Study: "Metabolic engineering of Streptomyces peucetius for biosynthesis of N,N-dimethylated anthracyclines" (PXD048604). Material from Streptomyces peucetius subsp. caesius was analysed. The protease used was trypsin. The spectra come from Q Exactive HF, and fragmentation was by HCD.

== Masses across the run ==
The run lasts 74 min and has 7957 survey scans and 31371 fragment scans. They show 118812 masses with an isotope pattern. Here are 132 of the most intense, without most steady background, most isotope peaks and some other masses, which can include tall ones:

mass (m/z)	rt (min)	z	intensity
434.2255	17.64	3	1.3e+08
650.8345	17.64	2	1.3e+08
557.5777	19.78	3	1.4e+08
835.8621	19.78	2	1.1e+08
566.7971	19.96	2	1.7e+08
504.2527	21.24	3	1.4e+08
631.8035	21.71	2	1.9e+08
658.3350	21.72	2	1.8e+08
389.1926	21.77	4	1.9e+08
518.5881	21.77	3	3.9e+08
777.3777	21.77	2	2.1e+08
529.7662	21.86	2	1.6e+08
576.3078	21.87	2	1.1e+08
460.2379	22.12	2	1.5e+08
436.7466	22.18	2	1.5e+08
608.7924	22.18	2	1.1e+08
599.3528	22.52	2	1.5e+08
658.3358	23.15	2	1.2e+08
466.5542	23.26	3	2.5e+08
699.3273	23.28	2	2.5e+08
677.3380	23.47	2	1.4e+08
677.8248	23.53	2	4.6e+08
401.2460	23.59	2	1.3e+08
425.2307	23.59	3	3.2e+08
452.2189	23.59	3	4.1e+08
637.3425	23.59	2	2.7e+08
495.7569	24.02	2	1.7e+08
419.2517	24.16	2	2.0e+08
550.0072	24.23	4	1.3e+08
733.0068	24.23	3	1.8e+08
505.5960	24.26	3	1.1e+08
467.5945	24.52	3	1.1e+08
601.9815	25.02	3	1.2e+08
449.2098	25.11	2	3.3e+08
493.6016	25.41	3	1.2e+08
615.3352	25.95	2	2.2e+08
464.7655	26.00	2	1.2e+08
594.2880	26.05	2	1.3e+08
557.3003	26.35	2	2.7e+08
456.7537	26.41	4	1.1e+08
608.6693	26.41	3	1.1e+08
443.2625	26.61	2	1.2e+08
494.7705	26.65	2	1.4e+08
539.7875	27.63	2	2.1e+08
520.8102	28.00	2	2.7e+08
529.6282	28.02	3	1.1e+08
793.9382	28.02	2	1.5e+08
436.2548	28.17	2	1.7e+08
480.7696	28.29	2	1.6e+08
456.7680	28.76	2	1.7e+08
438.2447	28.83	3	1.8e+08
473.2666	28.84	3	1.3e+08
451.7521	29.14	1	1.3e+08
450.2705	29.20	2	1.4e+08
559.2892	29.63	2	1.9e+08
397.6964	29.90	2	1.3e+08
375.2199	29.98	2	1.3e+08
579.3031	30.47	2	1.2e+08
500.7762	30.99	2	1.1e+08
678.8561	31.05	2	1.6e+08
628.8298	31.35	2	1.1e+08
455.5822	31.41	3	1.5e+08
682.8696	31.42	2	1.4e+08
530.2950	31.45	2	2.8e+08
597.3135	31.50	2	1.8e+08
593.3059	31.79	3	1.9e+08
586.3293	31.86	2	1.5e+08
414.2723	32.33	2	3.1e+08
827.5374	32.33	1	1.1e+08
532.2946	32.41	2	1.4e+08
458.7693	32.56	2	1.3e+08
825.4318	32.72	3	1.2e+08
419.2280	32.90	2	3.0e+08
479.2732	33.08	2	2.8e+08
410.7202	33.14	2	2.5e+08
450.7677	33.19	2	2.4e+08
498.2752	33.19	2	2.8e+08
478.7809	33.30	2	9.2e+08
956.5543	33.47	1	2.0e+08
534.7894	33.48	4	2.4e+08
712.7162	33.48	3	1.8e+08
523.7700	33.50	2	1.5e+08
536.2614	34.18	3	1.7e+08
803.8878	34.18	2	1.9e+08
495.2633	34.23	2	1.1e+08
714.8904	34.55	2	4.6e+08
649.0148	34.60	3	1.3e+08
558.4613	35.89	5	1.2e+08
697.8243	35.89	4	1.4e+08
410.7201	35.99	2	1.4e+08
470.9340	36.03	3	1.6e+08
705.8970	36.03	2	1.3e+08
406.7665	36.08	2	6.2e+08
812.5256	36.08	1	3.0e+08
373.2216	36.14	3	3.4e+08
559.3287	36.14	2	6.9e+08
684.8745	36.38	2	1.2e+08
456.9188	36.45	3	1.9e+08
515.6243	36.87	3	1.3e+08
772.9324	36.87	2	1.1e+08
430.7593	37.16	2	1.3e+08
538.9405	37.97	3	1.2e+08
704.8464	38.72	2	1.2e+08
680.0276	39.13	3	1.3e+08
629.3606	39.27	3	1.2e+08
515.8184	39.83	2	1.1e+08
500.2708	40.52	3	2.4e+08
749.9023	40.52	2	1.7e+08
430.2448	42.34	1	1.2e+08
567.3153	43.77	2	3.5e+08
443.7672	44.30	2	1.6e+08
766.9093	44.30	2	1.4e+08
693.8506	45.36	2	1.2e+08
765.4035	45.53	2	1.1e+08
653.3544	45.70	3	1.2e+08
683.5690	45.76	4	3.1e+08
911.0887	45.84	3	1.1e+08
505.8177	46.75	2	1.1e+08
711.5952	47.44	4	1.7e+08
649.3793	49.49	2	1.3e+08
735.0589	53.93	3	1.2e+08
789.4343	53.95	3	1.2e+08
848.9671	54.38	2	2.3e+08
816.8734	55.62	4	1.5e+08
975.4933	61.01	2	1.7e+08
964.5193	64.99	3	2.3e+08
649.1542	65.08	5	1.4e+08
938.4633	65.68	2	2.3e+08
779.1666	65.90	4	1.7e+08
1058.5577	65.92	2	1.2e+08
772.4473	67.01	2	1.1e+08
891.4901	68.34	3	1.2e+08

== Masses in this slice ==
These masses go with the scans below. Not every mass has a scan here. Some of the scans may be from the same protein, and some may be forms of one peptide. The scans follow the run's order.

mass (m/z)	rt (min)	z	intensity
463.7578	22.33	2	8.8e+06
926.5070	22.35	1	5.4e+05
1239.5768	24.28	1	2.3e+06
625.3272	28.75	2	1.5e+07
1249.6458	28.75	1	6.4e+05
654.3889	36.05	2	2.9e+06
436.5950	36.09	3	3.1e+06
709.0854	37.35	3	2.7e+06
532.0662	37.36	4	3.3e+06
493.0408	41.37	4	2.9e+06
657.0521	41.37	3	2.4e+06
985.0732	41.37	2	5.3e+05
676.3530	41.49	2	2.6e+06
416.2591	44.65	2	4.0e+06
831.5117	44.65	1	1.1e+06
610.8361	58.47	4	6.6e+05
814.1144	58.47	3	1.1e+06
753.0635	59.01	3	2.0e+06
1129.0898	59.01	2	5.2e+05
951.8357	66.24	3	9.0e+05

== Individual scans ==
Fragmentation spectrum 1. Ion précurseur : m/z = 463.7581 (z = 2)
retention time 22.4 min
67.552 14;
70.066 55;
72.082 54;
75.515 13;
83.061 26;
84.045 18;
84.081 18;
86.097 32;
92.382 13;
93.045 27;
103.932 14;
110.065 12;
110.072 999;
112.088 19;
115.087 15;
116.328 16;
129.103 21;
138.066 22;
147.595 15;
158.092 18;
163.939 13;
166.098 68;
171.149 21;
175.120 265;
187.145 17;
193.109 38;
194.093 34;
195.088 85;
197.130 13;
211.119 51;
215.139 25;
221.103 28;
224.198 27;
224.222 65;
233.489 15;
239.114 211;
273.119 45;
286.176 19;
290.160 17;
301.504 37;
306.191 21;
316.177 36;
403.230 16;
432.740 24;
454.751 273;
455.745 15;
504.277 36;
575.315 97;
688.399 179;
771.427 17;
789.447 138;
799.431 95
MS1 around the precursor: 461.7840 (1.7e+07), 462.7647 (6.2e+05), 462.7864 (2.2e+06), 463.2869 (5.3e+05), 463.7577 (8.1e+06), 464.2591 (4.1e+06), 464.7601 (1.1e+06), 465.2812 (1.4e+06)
Ions assigned: y1 at 175.12; y3 at 403.23; y4 at 504.28; y5 at 575.32; y6 at 688.40; y7 at 789.45; b2 at 239.11; y1-NH3 at 158.09; y2-NH3 at 273.12; b2-H2O at 221.10; a2 at 211.12; precursor-H2O 2+ at 454.75; TI-CO internal at 187.15; TI-H2O internal at 197.13; TI internal at 215.14; TIA internal at 286.18; imm. L/I at 86.10; imm. H at 110.07; imm. R-NH3 at 112.09
Shortlist:
1) HTIATLDR - 99%

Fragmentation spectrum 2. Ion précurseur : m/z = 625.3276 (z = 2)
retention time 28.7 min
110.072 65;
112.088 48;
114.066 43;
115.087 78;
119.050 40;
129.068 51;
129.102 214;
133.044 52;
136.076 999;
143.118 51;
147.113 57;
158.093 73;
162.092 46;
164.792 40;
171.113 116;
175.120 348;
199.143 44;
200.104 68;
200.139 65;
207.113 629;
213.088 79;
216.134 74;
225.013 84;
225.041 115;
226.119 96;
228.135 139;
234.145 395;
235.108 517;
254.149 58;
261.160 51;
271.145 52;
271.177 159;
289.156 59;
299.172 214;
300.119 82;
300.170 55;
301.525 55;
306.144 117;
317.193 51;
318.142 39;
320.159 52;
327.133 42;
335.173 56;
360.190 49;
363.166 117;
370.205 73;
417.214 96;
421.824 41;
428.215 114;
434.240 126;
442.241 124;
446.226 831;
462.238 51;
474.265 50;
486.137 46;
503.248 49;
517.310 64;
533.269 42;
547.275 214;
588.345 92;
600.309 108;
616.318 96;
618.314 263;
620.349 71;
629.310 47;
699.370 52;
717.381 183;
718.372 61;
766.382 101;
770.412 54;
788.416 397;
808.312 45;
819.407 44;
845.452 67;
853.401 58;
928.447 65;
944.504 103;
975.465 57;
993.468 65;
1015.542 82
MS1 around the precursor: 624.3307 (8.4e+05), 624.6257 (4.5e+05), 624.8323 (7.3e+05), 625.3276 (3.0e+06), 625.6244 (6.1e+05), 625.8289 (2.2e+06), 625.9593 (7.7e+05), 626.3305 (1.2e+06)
Ions assigned: y1 at 147.11; y2 at 234.15; y4 at 446.23; y5 at 547.28; y6 at 618.31; y7 at 717.38; y8 at 788.42; y10 at 944.50; y11 at 1015.54; b2 at 235.11; b3 at 306.14; b4 at 363.17; b5 at 462.24; b6 at 533.27; y1-H2O at 129.10; y2-H2O at 216.13; y4-H2O at 428.22; y6-H2O at 600.31; y7-H2O at 699.37; y8-H2O at 770.41; a2 at 207.11; a4 at 335.17; a5 at 434.24; precursor-H2O 2+ at 616.32; AG internal at 129.07; VA-CO internal at 143.12; VA internal at 171.11; AAG internal at 200.10; PD internal at 213.09; AGV internal at 228.14; AAGV internal at 299.17; PDS internal at 300.12; imm. Y at 136.08
Shortlist:
1) YAAGVAVATPDSK - 99%

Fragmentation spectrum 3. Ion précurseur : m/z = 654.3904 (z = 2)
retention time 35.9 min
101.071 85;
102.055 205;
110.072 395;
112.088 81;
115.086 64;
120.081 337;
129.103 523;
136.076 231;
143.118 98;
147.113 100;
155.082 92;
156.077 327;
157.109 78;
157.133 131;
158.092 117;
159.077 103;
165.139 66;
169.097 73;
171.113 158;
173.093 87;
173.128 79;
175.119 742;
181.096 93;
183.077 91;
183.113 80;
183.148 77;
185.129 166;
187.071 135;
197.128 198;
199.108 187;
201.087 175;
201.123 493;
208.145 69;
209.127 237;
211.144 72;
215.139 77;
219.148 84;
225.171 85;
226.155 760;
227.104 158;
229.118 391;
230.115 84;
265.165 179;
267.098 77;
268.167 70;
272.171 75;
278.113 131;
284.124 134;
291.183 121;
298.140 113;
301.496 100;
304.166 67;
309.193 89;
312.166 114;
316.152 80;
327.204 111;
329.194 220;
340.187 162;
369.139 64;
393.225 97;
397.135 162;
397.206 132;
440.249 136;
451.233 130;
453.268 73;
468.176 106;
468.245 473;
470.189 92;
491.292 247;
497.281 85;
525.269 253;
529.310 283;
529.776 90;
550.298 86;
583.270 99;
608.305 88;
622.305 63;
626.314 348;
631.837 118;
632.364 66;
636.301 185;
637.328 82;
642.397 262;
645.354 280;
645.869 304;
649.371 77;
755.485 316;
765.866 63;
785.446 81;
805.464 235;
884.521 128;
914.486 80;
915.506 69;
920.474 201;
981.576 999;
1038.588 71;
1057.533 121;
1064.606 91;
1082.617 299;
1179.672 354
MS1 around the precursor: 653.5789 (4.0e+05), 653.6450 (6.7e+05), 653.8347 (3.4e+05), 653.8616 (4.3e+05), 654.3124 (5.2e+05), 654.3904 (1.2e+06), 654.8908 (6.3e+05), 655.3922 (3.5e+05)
Ions assigned: y1 at 175.12; y3 at 329.19; y5 at 529.31; y6 at 642.40; y7 at 755.49; y8 at 884.52; y9 at 981.58; y9 2+ at 491.29; y10 at 1082.62; y11 at 1179.67; b2 at 226.16; b3 at 327.20; y1-H2O at 157.11; y1-NH3 at 158.09; y3-NH3 at 312.17; y10-H2O at 1064.61; b2-H2O at 208.15; b2-NH3 at 209.13; b3-H2O at 309.19; PEL internal at 340.19; imm. E at 102.06; imm. R-NH3 at 112.09
Shortlist:
1) KPTPELITVPGR - 99%

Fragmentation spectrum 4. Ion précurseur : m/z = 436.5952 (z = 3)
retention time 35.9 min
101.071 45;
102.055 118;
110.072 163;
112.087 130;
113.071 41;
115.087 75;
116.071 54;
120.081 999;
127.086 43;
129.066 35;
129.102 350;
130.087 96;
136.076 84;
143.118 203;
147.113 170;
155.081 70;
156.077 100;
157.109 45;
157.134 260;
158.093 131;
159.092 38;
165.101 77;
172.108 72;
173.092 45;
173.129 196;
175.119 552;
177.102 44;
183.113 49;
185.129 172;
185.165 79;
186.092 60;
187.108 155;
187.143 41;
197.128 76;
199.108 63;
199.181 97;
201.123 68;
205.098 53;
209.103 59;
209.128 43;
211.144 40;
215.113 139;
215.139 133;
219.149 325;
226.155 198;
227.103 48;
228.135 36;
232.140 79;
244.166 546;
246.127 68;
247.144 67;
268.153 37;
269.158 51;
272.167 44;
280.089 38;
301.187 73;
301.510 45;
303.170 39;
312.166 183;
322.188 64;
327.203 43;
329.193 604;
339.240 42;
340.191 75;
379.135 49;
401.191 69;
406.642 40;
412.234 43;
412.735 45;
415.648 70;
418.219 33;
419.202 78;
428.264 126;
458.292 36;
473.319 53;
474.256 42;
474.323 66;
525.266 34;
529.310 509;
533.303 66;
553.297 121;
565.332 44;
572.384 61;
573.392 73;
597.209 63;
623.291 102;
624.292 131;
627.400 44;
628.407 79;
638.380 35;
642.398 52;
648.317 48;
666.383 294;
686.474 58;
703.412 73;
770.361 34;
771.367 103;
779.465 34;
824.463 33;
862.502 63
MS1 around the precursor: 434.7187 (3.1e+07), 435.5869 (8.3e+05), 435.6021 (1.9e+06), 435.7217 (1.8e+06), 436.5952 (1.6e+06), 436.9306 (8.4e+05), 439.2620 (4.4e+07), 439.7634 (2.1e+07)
Same neutral mass as scan 3, at another charge and at about the same time. Recurring here: that scan's b2, b3, y1, y3, y5 and y6.
Ions assigned: y1 at 175.12; y2 at 232.14; y3 at 329.19; y3 2+ at 165.10; y4 at 428.26; y5 at 529.31; y6 at 642.40; b2 at 226.16; b3 at 327.20; b5 at 553.30; b6 at 666.38; b7 at 779.47; y1-H2O at 157.11; y1-NH3 at 158.09; y2-NH3 at 215.11; y3-NH3 at 312.17; y10-NH3 2+ at 533.30; b2-NH3 at 209.13; b8-H2O at 862.50; imm. E at 102.06; imm. R-NH3 at 112.09
Shortlist:
1) KPTPELITVPGR - 99%

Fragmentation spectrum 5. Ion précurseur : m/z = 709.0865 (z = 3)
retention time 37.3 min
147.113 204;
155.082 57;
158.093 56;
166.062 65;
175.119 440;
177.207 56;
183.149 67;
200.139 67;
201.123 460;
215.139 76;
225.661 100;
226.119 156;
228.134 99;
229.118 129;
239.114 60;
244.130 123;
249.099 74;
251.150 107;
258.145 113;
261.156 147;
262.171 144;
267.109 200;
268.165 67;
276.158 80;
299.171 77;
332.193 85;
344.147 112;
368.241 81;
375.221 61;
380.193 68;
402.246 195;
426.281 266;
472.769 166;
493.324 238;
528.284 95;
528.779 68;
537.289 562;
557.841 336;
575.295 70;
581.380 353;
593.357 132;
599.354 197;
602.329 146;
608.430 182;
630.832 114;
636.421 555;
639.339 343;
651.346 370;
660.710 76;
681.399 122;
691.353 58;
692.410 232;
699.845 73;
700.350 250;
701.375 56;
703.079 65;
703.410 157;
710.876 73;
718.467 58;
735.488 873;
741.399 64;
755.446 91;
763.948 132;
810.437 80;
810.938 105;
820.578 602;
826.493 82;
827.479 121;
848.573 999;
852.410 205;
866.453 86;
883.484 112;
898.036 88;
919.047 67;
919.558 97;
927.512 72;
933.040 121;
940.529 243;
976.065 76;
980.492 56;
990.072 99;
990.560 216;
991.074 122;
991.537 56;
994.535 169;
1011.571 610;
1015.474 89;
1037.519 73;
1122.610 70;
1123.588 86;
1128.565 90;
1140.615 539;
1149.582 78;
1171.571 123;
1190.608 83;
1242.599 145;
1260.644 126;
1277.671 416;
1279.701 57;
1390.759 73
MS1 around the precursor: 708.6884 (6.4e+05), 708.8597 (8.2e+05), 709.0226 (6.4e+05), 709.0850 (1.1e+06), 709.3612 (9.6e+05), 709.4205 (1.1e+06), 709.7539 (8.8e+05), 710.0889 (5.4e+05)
Ions assigned: y1 at 147.11; y2 at 261.16; y3 at 332.19; y6 at 599.35; y7 at 755.45; y8 at 826.49; y9 at 940.53; y10 at 1011.57; y11 at 1140.62; y12 at 1277.67; y12 2+ at 639.34; y13 at 1390.76; b4 at 426.28; b5 2+ at 262.17; b6 at 636.42; b7 at 735.49; b8 at 848.57; b9 2+ at 493.32; b10 2+ at 557.84; b11 2+ at 593.36; b14 2+ at 763.95; b18 2+ at 933.04; b19 2+ at 990.07; y2-NH3 at 244.13; y10-NH3 at 994.54; y11-H2O at 1122.61; y11-NH3 at 1123.59; y12-NH3 at 1260.64; y12-NH3 2+ at 630.83; y19-H2O 2+ at 976.07; b7-NH3 at 718.47; a6 at 608.43; a8 at 820.58; precursor-H2O 3+ at 703.08; precursor-NH3 3+ at 703.41; PG internal at 155.08; HE-CO internal at 239.11; HE-H2O internal at 249.10; IH internal at 251.15; HE internal at 267.11; PGL internal at 268.17; LAN internal at 299.17; IHE internal at 380.19
Shortlist:
1) RLGVPIVIHEANARPGLANK - 99%

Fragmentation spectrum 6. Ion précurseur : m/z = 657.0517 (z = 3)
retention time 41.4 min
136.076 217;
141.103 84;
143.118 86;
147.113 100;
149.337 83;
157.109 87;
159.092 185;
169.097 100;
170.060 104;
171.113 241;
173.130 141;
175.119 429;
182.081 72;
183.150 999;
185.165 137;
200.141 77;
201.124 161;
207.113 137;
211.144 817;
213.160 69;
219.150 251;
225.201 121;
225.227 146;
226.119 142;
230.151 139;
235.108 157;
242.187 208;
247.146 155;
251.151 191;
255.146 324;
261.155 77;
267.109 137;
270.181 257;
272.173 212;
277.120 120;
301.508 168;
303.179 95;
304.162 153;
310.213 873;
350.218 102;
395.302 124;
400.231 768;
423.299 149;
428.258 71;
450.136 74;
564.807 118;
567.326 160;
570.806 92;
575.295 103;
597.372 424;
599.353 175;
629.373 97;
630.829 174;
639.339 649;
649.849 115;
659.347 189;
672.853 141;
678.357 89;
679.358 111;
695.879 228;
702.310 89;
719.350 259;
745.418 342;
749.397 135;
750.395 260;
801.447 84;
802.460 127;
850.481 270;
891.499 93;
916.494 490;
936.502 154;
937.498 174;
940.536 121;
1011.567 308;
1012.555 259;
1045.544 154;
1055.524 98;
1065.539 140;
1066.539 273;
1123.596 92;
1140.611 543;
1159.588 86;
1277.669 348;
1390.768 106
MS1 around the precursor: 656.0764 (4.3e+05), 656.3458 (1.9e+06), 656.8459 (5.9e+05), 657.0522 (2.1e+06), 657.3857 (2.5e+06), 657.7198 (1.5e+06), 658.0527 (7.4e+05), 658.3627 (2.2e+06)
Relative to scan 5, this peptide measures about 156.10 Da lighter. The peaks in common include that scan's y2, y6, y9, y10, y11, y12, y12 2+ and y13. Moved by the same mass: scan 5's b4 to 270.18 (b3 here).
Ions assigned: y1 at 147.11; y2 at 261.16; y6 at 599.35; y9 at 940.54; y10 at 1011.57; y11 at 1140.61; y11 2+ at 570.81; y12 at 1277.67; y12 2+ at 639.34; y13 at 1390.77; y13 2+ at 695.88; y14 2+ at 745.42; y16 2+ at 850.48; y16 3+ at 567.33; b2 at 171.11; b3 at 270.18; y4-NH3 at 428.26; y11-NH3 at 1123.60; y12-NH3 2+ at 630.83; y17-NH3 2+ at 891.50; a2 at 143.12; a3 at 242.19; VPI internal at 310.21; VIH internal at 350.22; PIVI internal at 423.30
Shortlist:
1) LGVPIVIHEANARPGLANK - 99%

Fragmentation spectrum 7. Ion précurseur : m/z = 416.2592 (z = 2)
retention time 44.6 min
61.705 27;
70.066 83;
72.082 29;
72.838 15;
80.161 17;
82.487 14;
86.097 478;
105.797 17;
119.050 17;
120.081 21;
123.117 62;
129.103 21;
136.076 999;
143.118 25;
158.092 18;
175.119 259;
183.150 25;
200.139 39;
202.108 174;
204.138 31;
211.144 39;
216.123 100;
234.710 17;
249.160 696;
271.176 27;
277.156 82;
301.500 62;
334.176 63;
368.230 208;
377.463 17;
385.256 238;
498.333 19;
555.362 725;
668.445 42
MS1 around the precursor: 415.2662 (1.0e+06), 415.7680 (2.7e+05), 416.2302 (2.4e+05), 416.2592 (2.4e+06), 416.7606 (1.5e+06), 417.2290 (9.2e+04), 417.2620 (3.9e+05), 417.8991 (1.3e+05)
Ions assigned: y1 at 175.12; y3 at 385.26; y5 at 555.36; y6 at 668.45; b2 at 277.16; b3 at 334.18; y1-NH3 at 158.09; y2-NH3 at 271.18; y3-NH3 at 368.23; a2 at 249.16; IP-CO internal at 183.15; IP internal at 211.14; imm. P at 70.07; imm. L/I at 86.10; imm. Y at 136.08
Shortlist:
1) YIGIPLR - 99%

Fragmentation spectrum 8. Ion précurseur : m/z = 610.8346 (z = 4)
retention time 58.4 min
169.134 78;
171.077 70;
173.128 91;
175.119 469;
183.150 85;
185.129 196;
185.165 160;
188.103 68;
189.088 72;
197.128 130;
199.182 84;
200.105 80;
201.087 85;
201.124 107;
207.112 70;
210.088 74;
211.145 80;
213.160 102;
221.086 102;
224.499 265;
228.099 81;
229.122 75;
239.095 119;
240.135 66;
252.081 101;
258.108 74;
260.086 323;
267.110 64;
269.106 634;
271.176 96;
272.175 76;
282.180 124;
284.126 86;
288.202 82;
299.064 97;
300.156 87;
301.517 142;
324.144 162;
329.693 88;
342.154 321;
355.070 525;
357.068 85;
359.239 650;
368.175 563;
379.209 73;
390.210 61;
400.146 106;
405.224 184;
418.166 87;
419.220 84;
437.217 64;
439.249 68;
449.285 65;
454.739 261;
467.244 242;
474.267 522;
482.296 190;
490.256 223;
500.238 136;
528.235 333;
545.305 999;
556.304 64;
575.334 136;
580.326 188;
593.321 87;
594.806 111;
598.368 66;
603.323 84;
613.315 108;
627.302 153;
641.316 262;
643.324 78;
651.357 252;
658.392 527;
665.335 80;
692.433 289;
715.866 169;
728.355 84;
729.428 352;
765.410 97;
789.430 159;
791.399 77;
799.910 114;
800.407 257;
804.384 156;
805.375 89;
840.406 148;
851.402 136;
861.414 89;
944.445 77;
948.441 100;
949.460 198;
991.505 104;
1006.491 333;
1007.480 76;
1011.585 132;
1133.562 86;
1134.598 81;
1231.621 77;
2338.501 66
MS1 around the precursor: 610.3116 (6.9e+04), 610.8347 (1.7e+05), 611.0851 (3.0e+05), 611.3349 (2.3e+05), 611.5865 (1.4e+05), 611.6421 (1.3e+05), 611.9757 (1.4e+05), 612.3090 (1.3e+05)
Ions assigned: y1 at 175.12; y2 at 288.20; y3 at 359.24; y4 at 474.27; y5 at 545.31; y6 at 658.39; y6 2+ at 329.69; y7 at 729.43; b2 at 269.11; b3 at 368.18; b4 at 467.24; b5 at 580.33; b6 at 651.36; b8 at 765.41; b13 2+ at 594.81; b15 2+ at 715.87; b17 2+ at 799.91; y2-NH3 at 271.18; y4-NH3 2+ at 229.12; a4 at 439.25; ADA internal at 258.11; PAL internal at 282.18; LAD internal at 300.16; AGHI internal at 379.21; GHIE internal at 437.22; HVVL internal at 449.29
Shortlist:
1) MHVVLAGGGTAGHIEPALALADALR - 99%

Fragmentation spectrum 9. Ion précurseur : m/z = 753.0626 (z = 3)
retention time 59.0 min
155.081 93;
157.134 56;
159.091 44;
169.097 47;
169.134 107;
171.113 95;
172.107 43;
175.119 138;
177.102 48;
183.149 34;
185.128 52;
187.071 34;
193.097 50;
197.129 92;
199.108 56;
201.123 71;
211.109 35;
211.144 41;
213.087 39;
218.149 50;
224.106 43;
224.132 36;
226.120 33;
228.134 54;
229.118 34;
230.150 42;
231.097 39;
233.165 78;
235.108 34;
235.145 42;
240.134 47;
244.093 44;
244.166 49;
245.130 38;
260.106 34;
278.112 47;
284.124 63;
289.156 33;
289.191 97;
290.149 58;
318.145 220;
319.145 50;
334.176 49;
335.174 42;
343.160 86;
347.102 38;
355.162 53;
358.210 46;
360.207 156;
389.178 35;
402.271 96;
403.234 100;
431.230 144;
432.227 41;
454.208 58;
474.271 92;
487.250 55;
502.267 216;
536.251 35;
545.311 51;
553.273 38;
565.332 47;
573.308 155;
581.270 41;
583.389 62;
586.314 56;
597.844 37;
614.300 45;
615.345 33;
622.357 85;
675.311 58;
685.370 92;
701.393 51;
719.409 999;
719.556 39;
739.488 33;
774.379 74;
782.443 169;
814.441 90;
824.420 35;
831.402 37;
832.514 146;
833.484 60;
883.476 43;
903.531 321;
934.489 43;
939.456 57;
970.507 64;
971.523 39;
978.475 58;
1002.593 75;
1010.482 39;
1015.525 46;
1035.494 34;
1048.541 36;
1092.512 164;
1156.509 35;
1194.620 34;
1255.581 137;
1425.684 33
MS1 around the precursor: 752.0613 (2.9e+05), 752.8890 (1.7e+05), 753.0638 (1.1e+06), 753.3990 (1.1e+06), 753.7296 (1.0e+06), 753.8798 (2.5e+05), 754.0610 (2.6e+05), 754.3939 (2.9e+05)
Ions assigned: y2 at 218.15; y3 at 289.19; y4 at 402.27; y5 at 565.33; y6 at 622.36; y7 at 719.41; y7 2+ at 360.21; y9 at 903.53; y10 at 1002.59; b2 at 230.15; b6 at 675.31; b7 at 774.38; b8 at 831.40; b9 at 978.48; b10 at 1035.49; b11 at 1092.51; b12 at 1255.58; b14 at 1425.68; y2-NH3 at 201.12; GGY internal at 278.11; PGY internal at 318.15; YVA internal at 334.18; ADC[Carbamidomethyl] internal at 347.10; VVGF internal at 403.23; LPGY internal at 431.23; PGYLA internal at 502.27
Shortlist:
1) TKADC[Carbamidomethyl]VVGFGGYVALPGYLAAK - 99%

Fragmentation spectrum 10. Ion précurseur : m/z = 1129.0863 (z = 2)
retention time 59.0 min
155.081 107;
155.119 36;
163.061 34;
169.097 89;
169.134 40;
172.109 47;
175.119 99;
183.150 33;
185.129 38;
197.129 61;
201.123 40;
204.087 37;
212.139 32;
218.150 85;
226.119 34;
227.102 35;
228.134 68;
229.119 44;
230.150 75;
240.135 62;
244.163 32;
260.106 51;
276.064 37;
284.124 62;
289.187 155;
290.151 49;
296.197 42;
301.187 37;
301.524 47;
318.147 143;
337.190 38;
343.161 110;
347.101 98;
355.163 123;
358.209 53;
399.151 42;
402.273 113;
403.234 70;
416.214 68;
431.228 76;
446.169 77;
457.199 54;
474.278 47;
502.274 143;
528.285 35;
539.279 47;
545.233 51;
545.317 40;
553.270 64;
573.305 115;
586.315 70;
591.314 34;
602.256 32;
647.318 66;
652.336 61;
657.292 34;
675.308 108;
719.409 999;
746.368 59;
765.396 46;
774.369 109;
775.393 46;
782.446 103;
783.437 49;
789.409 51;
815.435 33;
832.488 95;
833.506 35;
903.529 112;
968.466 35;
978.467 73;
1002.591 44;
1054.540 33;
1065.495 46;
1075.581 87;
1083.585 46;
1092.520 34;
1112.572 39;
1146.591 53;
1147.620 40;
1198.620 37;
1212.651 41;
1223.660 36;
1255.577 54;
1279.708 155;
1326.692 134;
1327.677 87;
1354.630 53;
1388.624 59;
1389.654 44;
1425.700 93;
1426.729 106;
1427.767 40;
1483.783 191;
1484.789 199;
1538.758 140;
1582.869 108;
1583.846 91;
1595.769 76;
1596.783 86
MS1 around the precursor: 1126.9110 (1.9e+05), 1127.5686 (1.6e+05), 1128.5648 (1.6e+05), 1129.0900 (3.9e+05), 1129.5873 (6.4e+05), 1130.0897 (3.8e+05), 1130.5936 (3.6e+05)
The same neutral mass as scan 9, at another charge and at about the same time. Recurring here: scan 9's b12, b14, y2, y3, y4, y7, y9 and y10.
Ions assigned: y2 at 218.15; y3 at 289.19; y4 at 402.27; y7 at 719.41; y8 at 832.49; y9 at 903.53; y10 at 1002.59; y13 at 1279.71; y15 at 1483.78; y16 at 1582.87; b2 at 230.15; b3 at 301.19; b4 at 416.21; b6 at 675.31; b7 at 774.37; b9 at 978.47; b11 at 1092.52; b12 at 1255.58; b13 at 1354.63; b14 at 1425.70; b15 at 1538.76; y2-NH3 at 201.12; y16-NH3 2+ at 783.44; b2-H2O at 212.14; b6-H2O at 657.29; a6 at 647.32; PGY internal at 318.15; ADC[Carbamidomethyl] internal at 347.10; VVGF internal at 403.23; LPGY internal at 431.23; ADC[Carbamidomethyl]V internal at 446.17; PGYLAA internal at 573.31; y15 M+1 at 1484.79
Shortlist:
1) TKADC[Carbamidomethyl]VVGFGGYVALPGYLAAK - 99%

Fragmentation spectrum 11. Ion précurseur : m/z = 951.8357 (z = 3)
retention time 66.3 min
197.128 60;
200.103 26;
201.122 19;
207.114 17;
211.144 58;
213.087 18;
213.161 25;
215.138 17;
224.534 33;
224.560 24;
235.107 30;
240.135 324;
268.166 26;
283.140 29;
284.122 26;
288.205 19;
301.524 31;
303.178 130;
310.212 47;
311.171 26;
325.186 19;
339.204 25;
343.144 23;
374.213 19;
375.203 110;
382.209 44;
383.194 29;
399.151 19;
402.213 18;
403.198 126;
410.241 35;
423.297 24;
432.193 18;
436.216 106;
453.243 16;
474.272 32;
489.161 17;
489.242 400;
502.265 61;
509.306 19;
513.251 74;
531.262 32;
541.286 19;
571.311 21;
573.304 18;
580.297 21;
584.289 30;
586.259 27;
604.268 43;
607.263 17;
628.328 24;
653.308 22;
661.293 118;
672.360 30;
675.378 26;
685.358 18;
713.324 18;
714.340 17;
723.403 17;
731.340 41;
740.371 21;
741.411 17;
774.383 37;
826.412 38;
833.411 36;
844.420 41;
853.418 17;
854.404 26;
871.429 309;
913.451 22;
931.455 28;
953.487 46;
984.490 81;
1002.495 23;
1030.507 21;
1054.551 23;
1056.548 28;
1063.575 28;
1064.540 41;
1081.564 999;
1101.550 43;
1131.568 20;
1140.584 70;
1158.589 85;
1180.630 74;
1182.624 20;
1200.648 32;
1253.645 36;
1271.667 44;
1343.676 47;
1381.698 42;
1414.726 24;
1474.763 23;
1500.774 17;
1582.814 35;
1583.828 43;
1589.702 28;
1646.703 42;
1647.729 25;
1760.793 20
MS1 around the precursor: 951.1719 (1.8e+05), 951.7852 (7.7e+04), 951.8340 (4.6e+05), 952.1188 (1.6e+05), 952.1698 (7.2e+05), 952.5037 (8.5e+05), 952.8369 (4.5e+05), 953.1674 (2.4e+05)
Ions assigned: y2 at 303.18; y4 at 489.24; y5 at 604.27; y6 at 661.29; y7 at 774.38; y8 at 871.43; y8 2+ at 436.22; y10 at 1081.56; y10 2+ at 541.29; y11 at 1180.63; y12 at 1343.68; y12 2+ at 672.36; y13 at 1414.73; y15 at 1582.81; b3 at 200.10; b5 at 432.19; b6 at 531.26; b8 at 731.34; b9 at 844.42; b10 at 931.46; b11 at 1002.50; b12 at 1101.55; b13 at 1158.59; b14 at 1271.67; y5-H2O at 586.26; y8-H2O at 853.42; y8-NH3 at 854.40; y10-NH3 at 1064.54; b6-H2O at 513.25; b7-H2O at 584.29; b8-H2O at 713.32; b9-H2O at 826.41; b10-H2O at 913.45; b11-H2O at 984.49; b13-H2O at 1140.58; b14-H2O at 1253.65; VP internal at 197.13; TV internal at 201.12; AY-CO internal at 207.11; LP internal at 211.14; AY internal at 235.11; PAA internal at 240.14; GLP internal at 268.17; VPL internal at 310.21; GLPA internal at 339.20; PIGN[Deamidated] internal at 383.19; PAAY internal at 403.20; PAAYV internal at 502.27; y15 M+1 at 1583.83
Shortlist:
1) AGAMTVAELSAVGLPAAYVPLPIGN[Deamidated]GEQR - 99%

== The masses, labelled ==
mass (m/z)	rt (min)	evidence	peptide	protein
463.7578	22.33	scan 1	HTIATLDR	murG
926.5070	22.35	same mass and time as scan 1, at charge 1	HTIATLDR	murG
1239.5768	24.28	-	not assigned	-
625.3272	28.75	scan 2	YAAGVAVATPDSK	murG
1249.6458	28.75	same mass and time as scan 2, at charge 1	YAAGVAVATPDSK	murG
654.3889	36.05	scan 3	KPTPELITVPGR	murG
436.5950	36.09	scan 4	KPTPELITVPGR	murG
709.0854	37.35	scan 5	RLGVPIVIHEANARPGLANK	murG
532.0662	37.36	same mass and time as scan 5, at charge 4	RLGVPIVIHEANARPGLANK	murG
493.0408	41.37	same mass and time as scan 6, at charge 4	LGVPIVIHEANARPGLANK	murG
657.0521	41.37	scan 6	LGVPIVIHEANARPGLANK	murG
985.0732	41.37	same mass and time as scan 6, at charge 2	LGVPIVIHEANARPGLANK	murG
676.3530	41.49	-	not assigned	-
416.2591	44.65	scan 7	YIGIPLR	murG
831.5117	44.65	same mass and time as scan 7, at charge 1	YIGIPLR	murG
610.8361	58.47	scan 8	MHVVLAGGGTAGHIEPALALADALR	murG
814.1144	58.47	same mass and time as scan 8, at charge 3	MHVVLAGGGTAGHIEPALALADALR	murG
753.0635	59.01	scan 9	TKADC[Carbamidomethyl]VVGFGGYVALPGYLAAK	murG
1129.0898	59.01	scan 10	TKADC[Carbamidomethyl]VVGFGGYVALPGYLAAK	murG
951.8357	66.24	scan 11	AGAMTVAELSAVGLPAAYVPLPIGN[Deamidated]GEQR	murG

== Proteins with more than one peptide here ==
- Scans 1, 2, 3, 4, 5, 6, 7, 8, 9, 10 and 11: 9 peptides of UDP-N-acetylglucosamine--N-acetylmuramyl-(pentapeptide) pyrophosphoryl-undecaprenol N-acetylglucosamine transferase (murG, A0ABY6I3R8). These scans cover residues 1-25, 65-76, 91-132, 137-149, 155-169 and 264-292 of its 364 residues.